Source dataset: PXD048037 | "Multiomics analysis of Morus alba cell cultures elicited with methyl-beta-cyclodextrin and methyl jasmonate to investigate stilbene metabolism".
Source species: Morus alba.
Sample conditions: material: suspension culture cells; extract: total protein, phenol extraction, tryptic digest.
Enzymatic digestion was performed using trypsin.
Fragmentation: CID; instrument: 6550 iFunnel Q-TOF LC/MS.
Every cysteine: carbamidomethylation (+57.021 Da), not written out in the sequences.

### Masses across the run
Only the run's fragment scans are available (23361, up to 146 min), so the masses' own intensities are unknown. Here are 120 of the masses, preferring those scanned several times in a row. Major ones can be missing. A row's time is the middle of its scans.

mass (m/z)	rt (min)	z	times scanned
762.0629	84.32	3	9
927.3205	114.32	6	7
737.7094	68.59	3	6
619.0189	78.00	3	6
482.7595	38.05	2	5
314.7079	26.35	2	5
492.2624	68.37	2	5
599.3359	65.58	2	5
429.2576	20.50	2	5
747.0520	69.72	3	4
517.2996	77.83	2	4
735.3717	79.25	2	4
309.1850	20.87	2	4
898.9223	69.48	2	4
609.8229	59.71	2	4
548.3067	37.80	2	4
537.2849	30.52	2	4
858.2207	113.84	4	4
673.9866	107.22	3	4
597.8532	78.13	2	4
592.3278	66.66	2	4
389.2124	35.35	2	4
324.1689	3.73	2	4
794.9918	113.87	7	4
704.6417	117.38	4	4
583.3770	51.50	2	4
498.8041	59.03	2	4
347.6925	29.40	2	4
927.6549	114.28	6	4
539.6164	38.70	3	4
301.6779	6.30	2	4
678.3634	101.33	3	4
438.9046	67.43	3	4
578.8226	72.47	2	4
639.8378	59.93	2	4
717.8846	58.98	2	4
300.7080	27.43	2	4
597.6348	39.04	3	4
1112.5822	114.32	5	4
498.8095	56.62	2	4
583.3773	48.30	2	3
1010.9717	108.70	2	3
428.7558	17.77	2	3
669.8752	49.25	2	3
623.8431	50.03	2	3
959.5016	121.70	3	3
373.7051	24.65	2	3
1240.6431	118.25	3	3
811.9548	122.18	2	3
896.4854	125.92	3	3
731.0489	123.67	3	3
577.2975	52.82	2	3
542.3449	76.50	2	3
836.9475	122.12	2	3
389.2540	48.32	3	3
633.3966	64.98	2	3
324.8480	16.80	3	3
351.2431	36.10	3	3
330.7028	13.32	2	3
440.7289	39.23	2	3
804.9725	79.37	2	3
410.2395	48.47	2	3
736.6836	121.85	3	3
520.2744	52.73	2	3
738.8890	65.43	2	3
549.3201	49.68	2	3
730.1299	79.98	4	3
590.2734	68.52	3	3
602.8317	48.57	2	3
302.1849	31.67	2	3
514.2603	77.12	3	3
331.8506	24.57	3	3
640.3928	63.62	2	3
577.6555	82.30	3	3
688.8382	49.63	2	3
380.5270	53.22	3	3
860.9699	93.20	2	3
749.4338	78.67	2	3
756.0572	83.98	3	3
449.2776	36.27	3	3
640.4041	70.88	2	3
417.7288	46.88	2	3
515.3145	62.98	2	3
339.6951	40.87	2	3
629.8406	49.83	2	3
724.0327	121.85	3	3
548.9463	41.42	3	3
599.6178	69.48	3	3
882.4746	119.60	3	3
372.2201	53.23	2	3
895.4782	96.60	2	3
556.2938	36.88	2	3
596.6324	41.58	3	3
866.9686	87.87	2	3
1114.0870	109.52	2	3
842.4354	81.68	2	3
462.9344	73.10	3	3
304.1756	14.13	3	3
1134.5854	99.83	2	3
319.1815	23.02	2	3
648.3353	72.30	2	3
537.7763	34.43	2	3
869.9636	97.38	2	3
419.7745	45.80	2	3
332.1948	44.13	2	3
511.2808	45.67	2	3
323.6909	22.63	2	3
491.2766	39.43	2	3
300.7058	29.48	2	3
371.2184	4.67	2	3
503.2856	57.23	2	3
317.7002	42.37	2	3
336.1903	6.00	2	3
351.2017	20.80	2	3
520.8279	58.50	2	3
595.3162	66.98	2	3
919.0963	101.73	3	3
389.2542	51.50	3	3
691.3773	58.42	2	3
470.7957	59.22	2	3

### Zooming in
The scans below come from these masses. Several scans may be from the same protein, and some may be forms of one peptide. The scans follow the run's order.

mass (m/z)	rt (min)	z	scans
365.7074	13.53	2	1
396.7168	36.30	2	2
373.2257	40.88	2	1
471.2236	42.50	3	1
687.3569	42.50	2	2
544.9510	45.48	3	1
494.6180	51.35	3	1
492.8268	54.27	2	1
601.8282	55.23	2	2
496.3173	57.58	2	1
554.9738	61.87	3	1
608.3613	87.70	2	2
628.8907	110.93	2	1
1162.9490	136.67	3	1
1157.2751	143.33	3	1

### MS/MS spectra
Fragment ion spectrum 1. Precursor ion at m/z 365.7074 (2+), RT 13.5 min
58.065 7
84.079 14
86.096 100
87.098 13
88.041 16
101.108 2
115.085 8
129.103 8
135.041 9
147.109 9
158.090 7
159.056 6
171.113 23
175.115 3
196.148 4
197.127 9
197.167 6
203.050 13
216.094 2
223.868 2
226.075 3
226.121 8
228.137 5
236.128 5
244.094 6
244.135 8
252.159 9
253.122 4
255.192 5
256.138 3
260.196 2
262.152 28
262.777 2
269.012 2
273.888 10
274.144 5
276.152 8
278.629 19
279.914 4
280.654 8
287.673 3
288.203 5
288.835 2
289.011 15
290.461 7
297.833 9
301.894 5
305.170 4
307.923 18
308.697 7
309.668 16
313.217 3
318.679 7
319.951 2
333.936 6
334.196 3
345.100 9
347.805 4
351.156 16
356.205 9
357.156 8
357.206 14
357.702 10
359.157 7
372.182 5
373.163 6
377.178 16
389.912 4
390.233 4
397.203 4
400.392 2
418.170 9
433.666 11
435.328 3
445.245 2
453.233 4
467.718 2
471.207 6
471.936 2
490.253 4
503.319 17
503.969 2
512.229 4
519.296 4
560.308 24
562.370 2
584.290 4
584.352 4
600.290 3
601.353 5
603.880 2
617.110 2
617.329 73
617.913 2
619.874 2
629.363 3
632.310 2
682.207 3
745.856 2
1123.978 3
Ranked matches: unknown

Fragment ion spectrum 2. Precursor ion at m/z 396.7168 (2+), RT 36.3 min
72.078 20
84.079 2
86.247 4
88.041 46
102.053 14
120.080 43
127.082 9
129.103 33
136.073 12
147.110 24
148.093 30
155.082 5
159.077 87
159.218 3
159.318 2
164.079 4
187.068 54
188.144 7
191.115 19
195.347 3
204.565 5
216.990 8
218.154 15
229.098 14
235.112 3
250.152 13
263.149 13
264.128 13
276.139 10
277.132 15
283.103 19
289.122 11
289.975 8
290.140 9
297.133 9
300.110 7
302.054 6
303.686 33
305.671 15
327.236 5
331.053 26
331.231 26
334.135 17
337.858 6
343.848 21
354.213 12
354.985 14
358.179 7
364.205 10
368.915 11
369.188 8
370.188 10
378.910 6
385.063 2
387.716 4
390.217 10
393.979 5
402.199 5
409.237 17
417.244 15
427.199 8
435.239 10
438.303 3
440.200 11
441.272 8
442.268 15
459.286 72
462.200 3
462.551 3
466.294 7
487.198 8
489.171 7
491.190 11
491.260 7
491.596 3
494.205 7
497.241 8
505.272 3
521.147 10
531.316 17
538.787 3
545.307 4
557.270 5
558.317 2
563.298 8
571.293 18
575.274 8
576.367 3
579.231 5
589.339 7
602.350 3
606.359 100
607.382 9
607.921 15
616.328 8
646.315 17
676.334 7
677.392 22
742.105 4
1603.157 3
Ranked matches:
* DAFQLAK (confidence 0.99)
Peak identities: imm(K-NH3) = 84.079; a1 = 88.041; imm(F) = 120.080; y1 = 147.110; a2 = 159.077; b2 = 187.068; y2 = 218.154; y5^2 = 303.686; y3 = 331.231; b3 = 334.135; p-H2O^2 = 387.716; y4-NH3 = 442.268; y4 = 459.286; b4 = 462.200; b5-H2O = 557.270; b5 = 575.274; y5-NH3 = 589.339; y5 = 606.359; b6 = 646.315; y6 = 677.392

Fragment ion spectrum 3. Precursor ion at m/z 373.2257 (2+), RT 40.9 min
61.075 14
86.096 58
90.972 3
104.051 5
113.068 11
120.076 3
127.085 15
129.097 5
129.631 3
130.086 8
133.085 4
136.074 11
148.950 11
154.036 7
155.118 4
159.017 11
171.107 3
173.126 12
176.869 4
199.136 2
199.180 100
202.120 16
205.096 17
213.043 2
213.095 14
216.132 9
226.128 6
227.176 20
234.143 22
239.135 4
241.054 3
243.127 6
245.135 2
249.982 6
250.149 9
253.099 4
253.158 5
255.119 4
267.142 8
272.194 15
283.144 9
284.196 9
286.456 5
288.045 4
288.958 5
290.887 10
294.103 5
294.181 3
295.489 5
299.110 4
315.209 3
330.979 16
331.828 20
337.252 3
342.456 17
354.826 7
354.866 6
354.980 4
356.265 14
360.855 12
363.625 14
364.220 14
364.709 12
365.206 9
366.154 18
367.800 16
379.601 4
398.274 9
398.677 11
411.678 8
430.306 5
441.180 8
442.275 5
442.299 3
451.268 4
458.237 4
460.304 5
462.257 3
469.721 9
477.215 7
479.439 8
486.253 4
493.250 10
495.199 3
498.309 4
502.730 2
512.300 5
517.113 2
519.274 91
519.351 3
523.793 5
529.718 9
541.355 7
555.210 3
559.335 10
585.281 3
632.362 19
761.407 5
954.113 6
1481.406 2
Ranked matches:
* LLGLDSK (confidence 0.85)
* something unlisted (confidence 0.15)
Peak identities: imm(L/I) = 86.096; y1-NH3 = 130.086; a2 = 199.180; y2-H2O = 216.132; b2 = 227.176; y2 = 234.143; b3 = 284.196; p-H2O^2 = 364.220; p-NH3^2 = 364.709; y4 = 462.257; b5 = 512.300; y5 = 519.274; y6 = 632.362

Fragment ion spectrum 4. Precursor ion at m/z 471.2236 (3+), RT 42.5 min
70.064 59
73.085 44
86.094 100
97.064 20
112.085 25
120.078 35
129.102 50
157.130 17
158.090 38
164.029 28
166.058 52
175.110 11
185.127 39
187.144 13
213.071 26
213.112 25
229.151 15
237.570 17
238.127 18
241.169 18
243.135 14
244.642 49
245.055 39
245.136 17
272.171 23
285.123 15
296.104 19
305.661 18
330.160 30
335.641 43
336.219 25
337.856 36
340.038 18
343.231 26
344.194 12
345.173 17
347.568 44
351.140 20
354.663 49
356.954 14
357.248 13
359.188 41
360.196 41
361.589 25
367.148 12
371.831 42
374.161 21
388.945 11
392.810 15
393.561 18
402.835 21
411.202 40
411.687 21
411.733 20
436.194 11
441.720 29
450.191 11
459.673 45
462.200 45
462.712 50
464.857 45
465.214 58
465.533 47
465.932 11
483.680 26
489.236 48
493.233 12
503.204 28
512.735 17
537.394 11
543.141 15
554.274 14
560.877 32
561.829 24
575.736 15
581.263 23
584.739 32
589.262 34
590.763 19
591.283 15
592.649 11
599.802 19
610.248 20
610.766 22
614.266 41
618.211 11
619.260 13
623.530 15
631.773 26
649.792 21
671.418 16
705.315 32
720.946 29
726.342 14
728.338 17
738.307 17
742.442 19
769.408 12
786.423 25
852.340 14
Ranked matches: no peptide assigned

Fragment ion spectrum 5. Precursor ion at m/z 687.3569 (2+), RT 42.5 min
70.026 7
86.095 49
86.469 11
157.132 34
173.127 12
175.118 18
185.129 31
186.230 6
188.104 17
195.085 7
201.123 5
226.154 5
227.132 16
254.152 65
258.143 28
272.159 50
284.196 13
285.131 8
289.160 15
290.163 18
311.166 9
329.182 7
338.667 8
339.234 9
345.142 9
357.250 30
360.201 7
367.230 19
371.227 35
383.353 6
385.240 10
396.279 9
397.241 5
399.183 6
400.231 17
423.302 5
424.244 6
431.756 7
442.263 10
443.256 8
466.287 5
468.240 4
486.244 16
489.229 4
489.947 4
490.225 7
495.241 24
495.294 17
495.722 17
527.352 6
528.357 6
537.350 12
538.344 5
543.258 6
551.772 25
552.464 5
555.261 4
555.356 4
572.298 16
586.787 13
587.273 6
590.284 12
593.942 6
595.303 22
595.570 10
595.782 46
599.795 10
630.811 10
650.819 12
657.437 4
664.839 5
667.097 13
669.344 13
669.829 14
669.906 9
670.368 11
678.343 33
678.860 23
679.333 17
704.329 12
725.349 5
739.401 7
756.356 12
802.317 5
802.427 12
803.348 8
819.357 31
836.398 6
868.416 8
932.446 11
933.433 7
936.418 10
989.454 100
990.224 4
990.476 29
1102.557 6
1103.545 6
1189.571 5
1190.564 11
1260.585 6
Ranked matches:
* LASIGLDNTEANR (confidence 0.99)
Peak identities: imm(L/I) = 86.095; a2 = 157.132; internal SI-CO = 173.127; y1 = 175.118; b2 = 185.129; internal SI = 201.123; b3-H2O = 254.152; internal SIG = 258.143; b3 = 272.159; internal IGL = 284.196; y2 = 289.160; internal ASIG = 329.182; internal NTE = 345.142; a4 = 357.250; y3 = 360.201; b4-H2O = 367.230; internal SIGL = 371.227; b4 = 385.240; b5 = 442.263; y9^2 = 495.241; a6 = 527.352; b6-H2O = 537.350; y10-NH3^2 = 543.258; y10^2 = 551.772; b6 = 555.356; y11-NH3^2 = 586.787; y5 = 590.284; y11^2 = 595.303; y12^2 = 630.811; b7 = 670.368; p-H2O^2 = 678.343; y6 = 704.329; y7-NH3 = 802.317; y7 = 819.357; y8 = 932.446; y9 = 989.454; y10 = 1102.557; y11 = 1189.571

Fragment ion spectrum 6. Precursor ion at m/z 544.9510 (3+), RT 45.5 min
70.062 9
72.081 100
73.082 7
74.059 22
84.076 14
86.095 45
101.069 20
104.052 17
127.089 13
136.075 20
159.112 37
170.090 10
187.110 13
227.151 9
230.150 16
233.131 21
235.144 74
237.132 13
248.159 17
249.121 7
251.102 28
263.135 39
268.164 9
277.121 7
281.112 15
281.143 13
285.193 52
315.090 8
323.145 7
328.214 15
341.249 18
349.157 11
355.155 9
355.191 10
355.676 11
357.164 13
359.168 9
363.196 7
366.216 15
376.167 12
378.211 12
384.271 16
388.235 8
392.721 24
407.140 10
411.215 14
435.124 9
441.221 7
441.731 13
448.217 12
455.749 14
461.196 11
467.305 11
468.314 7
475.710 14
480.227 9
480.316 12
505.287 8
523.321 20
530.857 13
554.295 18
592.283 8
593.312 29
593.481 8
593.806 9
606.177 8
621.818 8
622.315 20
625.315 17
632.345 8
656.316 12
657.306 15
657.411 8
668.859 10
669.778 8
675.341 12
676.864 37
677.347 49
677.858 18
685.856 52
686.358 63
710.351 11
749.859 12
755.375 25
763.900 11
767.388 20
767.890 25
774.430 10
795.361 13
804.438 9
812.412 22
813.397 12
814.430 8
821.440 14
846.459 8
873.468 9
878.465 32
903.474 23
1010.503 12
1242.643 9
Ranked matches:
* VYQGHAVGPVTFETK (confidence 0.99)
Peak identities: imm(V) = 72.081; y1^2 = 74.059; imm(Q) = 101.069; imm(Y) = 136.075; y2-H2O = 230.150; a2 = 235.144; y2 = 248.159; b2 = 263.135; internal QGH = 323.145; a3 = 363.196; b4 = 448.217; y11^2 = 593.312; y12^2 = 621.818; y5 = 625.315; b6 = 656.316; y13-H2O^2 = 676.864; y13-NH3^2 = 677.347; y13^2 = 685.856; y13^2 isotope = 686.358; b7 = 755.375; y14^2 = 767.388; y14^2 isotope = 767.890; b8 = 812.412; y7 = 821.440; y8 = 878.465; y12 = 1242.643

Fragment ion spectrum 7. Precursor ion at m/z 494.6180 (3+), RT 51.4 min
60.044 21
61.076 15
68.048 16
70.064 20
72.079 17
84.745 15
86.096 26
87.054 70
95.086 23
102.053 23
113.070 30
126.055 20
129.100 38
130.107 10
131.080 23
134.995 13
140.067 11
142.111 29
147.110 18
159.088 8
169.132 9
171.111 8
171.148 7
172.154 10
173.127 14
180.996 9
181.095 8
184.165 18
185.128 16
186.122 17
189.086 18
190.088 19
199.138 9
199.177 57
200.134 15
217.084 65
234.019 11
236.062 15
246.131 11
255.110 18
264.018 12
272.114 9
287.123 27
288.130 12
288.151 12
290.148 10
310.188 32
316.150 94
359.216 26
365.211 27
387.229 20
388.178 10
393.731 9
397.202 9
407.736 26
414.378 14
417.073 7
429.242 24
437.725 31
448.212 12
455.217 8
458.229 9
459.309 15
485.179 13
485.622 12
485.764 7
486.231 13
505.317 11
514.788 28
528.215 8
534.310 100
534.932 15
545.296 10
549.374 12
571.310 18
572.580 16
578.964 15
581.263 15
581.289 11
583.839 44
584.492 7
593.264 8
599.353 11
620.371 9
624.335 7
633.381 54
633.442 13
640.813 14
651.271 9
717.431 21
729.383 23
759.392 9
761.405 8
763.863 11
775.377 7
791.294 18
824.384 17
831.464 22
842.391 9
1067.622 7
Ranked matches:
* SEVVPLKPLASADR (confidence 0.99)
Peak identities: a1 = 60.044; imm(P) = 70.064; imm(V) = 72.079; imm(L/I) = 86.096; imm(E) = 102.053; y3^2 = 181.095; a2 = 189.086; b2 = 217.084; a3 = 288.151; y2 = 290.148; b3 = 316.150; b4-H2O = 397.202; y8^2 = 429.242; y4 = 448.212; y10^2 = 534.310; internal PLKPL = 549.374; y11^2 = 583.839; y12^2 = 633.381; y7 = 729.383; y10 = 1067.622

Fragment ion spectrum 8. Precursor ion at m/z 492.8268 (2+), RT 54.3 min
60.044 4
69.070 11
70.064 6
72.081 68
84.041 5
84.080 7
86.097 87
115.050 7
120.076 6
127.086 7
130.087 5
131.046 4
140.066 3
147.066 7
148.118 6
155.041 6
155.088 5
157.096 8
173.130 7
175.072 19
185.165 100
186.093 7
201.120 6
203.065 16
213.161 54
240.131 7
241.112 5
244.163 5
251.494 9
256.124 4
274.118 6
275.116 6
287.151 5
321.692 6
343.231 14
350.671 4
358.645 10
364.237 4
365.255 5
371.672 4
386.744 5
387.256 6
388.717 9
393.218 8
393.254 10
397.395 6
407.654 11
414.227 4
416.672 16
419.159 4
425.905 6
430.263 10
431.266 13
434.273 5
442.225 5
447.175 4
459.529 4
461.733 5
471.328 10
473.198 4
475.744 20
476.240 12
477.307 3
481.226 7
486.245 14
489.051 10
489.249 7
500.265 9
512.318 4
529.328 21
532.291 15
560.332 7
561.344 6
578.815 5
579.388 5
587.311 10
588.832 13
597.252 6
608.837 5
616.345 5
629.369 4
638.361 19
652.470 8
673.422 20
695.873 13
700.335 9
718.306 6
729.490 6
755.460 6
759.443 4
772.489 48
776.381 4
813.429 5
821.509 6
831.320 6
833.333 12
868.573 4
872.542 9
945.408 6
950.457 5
Ranked matches: unknown

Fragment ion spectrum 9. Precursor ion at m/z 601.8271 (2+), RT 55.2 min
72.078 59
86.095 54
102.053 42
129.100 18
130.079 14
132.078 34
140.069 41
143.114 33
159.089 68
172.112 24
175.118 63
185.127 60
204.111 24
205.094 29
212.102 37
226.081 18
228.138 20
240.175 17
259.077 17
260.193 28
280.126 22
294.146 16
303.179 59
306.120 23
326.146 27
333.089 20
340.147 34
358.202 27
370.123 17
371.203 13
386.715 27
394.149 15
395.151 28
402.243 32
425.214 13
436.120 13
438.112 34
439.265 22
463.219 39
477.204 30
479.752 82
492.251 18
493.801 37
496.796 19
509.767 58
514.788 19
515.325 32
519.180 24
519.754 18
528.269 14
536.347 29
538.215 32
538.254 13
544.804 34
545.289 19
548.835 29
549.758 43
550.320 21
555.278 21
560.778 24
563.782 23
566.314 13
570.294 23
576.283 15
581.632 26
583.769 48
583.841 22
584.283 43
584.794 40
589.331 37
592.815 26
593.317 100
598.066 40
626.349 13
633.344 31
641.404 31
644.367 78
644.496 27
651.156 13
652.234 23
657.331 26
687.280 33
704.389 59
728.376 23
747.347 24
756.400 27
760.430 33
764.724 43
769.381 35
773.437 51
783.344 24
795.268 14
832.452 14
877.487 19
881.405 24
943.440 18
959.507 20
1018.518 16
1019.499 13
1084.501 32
Ranked matches:
* ALWQASLNATK (confidence 0.90)
Peak identities: imm(L/I) = 86.095; y1-H2O = 129.100; imm(W) = 159.089; b2 = 185.127; b3 = 371.203; y9^2 = 509.767; y10^2 = 566.314; b5 = 570.294; p-H2O^2 = 592.815; p-NH3^2 = 593.317; y6 = 633.344; b6 = 657.331; y7 = 704.389; y8 = 832.452; y9 = 1018.518

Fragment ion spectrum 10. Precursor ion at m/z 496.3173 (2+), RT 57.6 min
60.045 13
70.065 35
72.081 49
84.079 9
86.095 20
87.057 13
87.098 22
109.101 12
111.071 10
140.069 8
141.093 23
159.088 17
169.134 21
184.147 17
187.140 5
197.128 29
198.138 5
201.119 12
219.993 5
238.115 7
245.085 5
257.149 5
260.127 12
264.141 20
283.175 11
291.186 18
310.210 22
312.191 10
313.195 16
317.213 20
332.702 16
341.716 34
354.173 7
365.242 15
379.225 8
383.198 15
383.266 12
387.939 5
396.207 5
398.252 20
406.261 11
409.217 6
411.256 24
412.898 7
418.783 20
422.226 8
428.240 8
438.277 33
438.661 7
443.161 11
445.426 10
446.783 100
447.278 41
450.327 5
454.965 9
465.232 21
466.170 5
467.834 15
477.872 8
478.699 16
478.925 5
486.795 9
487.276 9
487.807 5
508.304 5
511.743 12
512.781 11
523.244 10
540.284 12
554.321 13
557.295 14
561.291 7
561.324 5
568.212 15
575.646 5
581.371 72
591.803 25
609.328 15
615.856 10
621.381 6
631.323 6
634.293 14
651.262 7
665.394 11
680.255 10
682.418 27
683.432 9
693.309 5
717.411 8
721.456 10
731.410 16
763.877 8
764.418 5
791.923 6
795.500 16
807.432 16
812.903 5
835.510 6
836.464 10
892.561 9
Ranked matches:
* VPITPLVPR (confidence 0.90)
Peak identities: imm(P) = 70.065; imm(V) = 72.081; imm(L/I) = 86.095; a2 = 169.134; b2 = 197.128; y5^2 = 291.186; b3 = 310.210; internal PIT = 312.191; y6-H2O^2 = 332.702; y6^2 = 341.716; y7^2 = 398.252; b4 = 411.256; y8-NH3^2 = 438.277; y8^2 = 446.783; p-NH3^2 = 487.807; b5 = 508.304; y5 = 581.371; b6 = 621.381; y6-NH3 = 665.394; y6 = 682.418; y7 = 795.500; y8 = 892.561

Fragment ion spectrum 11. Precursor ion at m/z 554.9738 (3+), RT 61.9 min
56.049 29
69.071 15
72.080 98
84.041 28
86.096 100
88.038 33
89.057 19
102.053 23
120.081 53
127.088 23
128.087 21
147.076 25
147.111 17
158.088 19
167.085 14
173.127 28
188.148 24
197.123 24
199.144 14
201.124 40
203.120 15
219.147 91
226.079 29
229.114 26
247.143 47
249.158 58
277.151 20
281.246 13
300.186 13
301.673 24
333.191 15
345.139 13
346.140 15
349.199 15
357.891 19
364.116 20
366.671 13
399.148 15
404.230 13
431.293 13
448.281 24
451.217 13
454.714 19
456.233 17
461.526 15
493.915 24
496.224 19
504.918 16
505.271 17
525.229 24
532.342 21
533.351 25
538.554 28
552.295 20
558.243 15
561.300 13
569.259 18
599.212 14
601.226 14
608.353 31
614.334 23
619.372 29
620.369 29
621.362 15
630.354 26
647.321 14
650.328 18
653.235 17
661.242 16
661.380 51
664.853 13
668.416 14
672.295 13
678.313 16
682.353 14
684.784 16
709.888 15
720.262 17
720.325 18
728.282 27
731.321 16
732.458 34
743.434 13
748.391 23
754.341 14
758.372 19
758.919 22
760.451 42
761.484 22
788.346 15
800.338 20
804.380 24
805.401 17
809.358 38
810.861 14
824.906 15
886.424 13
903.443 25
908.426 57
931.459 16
Ranked matches:
* YIVENANVVETIK(carb)K (confidence 0.45)
* YIVENANVVETIKK(carb) (confidence 0.25)
* something unlisted (confidence 0.30)
Localization is not certain.
Peak identities for the first candidate: imm(V) = 72.080; imm(L/I) = 86.096; imm(E) = 102.053; y1 = 147.111; a2 = 249.158; b2 = 277.151; y3 = 431.293; b4 = 505.271; y4 = 532.342; y5 = 661.380; y6-NH3 = 743.434; y6 = 760.451; b7 = 804.380; b8-NH3 = 886.424; b8 = 903.443

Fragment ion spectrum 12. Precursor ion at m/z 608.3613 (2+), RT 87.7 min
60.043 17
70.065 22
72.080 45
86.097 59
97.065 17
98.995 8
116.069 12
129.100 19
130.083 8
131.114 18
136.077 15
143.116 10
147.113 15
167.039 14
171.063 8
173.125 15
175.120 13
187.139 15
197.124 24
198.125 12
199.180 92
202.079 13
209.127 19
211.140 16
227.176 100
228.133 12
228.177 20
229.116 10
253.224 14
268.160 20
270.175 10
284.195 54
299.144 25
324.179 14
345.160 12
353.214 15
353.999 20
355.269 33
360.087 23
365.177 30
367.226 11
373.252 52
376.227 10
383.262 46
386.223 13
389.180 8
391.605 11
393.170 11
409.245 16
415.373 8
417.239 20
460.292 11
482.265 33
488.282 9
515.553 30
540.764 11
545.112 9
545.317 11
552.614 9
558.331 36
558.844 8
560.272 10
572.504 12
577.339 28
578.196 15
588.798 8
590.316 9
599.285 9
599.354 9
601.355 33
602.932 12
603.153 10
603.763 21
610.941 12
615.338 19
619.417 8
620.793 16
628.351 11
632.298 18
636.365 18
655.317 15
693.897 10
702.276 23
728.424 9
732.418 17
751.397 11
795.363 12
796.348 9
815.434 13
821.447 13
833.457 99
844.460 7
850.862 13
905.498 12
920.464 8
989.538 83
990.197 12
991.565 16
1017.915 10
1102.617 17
Ranked matches:
* LLGVTMLDVVR (confidence 0.99)
Peak identities: imm(V) = 72.080; imm(L/I) = 86.097; y1 = 175.120; a2 = 199.180; b2 = 227.176; b3 = 284.195; a4 = 355.269; y3 = 373.252; b4 = 383.262; internal GVTM = 389.180; y7^2 = 417.239; y4 = 488.282; p-H2O^2 = 599.354; y5 = 601.355; b6 = 615.338; b7 = 728.424; y6 = 732.418; y7-H2O = 815.434; y7 = 833.457; y9 = 989.538; y10 = 1102.617

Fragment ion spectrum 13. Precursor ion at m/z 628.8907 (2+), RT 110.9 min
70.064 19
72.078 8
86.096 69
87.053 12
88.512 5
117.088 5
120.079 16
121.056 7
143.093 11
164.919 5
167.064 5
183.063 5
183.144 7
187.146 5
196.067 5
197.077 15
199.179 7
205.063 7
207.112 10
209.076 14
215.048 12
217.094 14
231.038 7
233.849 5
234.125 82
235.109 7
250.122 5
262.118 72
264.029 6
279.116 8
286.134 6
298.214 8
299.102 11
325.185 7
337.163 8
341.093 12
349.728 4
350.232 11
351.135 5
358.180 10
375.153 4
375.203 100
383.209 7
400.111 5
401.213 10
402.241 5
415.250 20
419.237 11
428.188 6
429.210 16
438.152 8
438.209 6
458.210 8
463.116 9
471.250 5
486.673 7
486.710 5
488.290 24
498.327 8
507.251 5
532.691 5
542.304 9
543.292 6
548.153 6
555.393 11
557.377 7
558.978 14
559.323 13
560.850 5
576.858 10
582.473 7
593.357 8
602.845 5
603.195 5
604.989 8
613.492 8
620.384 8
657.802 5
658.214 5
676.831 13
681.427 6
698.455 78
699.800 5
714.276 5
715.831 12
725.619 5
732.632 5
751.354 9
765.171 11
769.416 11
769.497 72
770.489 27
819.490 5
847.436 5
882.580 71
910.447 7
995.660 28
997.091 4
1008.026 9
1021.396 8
Ranked matches:
* NFLLAPLLSLR (confidence 0.90)
Peak identities: imm(P) = 70.064; imm(L/I) = 86.096; imm(F) = 120.079; a2 = 234.125; b2 = 262.118; internal LLA = 298.214; y6^2 = 349.728; b3-NH3 = 358.180; b3 = 375.203; b4 = 488.290; y9^2 = 498.327; b5-NH3 = 542.304; b5 = 559.323; p-NH3^2 = 620.384; y6-NH3 = 681.427; y6 = 698.455; y7 = 769.497; y8 = 882.580; y9 = 995.660

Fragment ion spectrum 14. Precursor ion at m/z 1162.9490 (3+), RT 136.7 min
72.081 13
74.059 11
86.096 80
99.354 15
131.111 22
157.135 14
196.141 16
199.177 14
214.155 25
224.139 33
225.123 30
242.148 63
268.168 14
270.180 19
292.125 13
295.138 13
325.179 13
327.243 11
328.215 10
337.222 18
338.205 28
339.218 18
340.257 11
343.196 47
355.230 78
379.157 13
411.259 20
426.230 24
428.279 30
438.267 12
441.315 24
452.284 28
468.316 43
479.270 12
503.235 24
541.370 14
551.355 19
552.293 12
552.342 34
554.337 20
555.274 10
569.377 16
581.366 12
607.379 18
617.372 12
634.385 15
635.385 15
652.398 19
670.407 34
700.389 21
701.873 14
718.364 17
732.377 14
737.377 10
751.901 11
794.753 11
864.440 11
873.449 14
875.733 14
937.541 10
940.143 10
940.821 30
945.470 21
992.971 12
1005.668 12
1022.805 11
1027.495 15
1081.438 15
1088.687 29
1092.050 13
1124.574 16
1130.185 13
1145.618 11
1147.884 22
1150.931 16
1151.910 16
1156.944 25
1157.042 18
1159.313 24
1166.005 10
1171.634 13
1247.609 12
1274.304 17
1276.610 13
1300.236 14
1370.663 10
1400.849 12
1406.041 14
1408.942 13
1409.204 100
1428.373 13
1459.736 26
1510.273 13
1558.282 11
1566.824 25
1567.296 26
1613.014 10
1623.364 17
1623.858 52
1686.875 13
Ranked matches:
* QLLLTTPGLGEYISGAILFEETLYQSTTDGKK (confidence 0.90)
Peak identities: y1^2 = 74.059; imm(L/I) = 86.096; a2 = 214.155; b2-H2O = 224.139; b2-NH3 = 225.123; b2 = 242.148; y6^2 = 325.179; a3 = 327.243; b3-H2O = 337.222; b3-NH3 = 338.205; internal LLL = 340.257; b3 = 355.230; internal YQS = 379.157; b4 = 468.316; a5 = 541.370; b5-H2O = 551.355; b5-NH3 = 552.342; b5 = 569.377; b6-H2O = 652.398; b6 = 670.407; y7-H2O = 718.364; y8 = 864.440; y9 = 1027.495; y20-H2O^2 = 1092.050; p-H2O^3 = 1156.944; y12 = 1370.663; y26^2 = 1409.204; y27^2 = 1459.736; y28^2 = 1510.273; y29-NH3^2 = 1558.282; y29^2 = 1566.824; y30^2 = 1623.364; y30^2 isotope = 1623.858

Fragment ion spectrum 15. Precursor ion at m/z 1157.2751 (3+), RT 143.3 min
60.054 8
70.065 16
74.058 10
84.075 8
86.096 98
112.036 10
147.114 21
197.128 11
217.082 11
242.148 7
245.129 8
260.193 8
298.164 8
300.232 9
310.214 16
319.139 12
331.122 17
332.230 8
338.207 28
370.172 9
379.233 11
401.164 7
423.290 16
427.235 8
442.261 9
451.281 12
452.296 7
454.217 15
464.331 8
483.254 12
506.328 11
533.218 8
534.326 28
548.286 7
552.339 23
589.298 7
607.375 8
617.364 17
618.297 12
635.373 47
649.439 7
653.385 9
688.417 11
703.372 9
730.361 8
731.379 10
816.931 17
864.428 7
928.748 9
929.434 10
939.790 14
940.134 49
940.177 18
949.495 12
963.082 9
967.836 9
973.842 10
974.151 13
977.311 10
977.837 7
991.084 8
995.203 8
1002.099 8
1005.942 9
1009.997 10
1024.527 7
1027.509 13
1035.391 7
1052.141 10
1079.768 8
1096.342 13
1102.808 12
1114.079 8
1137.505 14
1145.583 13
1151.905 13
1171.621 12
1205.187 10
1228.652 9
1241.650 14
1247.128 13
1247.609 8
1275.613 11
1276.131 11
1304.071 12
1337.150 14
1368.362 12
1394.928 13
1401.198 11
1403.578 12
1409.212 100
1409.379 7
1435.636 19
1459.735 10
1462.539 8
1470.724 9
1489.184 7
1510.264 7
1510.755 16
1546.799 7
Relative to scan 14, this peptide measures about 17.02 Da lighter. Recurring here: scan 14's y8, y9, y26^2, y27^2 and y28^2. Shifted by that mass: that scan's b3 to 338.207, b6 to 653.385.
Ranked matches:
* (pyro)-QLLLTTPGLGEYISGAILFEETLYQSTTDGKK (confidence 0.90)
Peak identities: imm(P) = 70.065; imm(L/I) = 86.096; y1 = 147.114; a2 = 197.128; internal GAI = 242.148; a3 = 310.214; y3 = 332.230; b3 = 338.207; b5-H2O = 534.326; b5 = 552.339; b6-H2O = 635.373; b6 = 653.385; y8 = 864.428; y9 = 1027.509; y11 = 1241.650; y22^2 = 1247.128; y23^2 = 1275.613; y26^2 = 1409.212; y27^2 = 1459.735; y28^2 = 1510.264; y28^2 isotope = 1510.755

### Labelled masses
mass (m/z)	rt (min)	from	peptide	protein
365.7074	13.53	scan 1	unknown	-
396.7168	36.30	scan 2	DAFQLAK	26S protease regulatory subunit 6A-A-like protein (W9RKL9)
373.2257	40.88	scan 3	LLGLDSK	Glutamate dehydrogenase (W9S9M7)
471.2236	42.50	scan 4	unknown	-
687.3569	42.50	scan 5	LASIGLDNTEANR	Fructose-bisphosphate aldolase (W9R2N5)
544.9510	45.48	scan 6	VYQGHAVGPVTFETK	Sulfurtransferase (W9R534)
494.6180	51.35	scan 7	SEVVPLKPLASADR	Nuclear pore complex protein (W9QKS5)
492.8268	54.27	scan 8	unknown	-
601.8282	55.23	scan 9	ALWQASLNATK	NADH:ubiquinone oxidoreductase intermediate-associated protein 30 domain-containing protein (W9RRQ8)
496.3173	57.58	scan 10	VPITPLVPR	Nuclear pore complex protein (W9QKS5)
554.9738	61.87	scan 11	YIVENANVVETIK(carb)K (only a guess)	CHI3, if the peptide is right
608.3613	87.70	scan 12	LLGVTMLDVVR	Malate dehydrogenase (W9RYI8)
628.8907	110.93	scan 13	NFLLAPLLSLR	Alpha-L-arabinofuranosidase B arabinose-binding domain-containing protein (W9QXE7)
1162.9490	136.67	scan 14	QLLLTTPGLGEYISGAILFEETLYQSTTDGKK	Fructose-bisphosphate aldolase (W9R2N5)
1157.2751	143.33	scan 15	(pyro)-QLLLTTPGLGEYISGAILFEETLYQSTTDGKK	Fructose-bisphosphate aldolase (W9R2N5)

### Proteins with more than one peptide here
- Scans 5, 14 and 15: 2 peptides of Fructose-bisphosphate aldolase (L484_025843, W9R2N5, Morus notabilis). These scans cover residues 75-87 and 92-123 of its 390 residues.
- Scans 7 and 10: 2 peptides of Nuclear pore complex protein (L484_012581, W9QKS5, Morus notabilis). These scans cover residues 171-184 and 281-289 of its 1411 residues.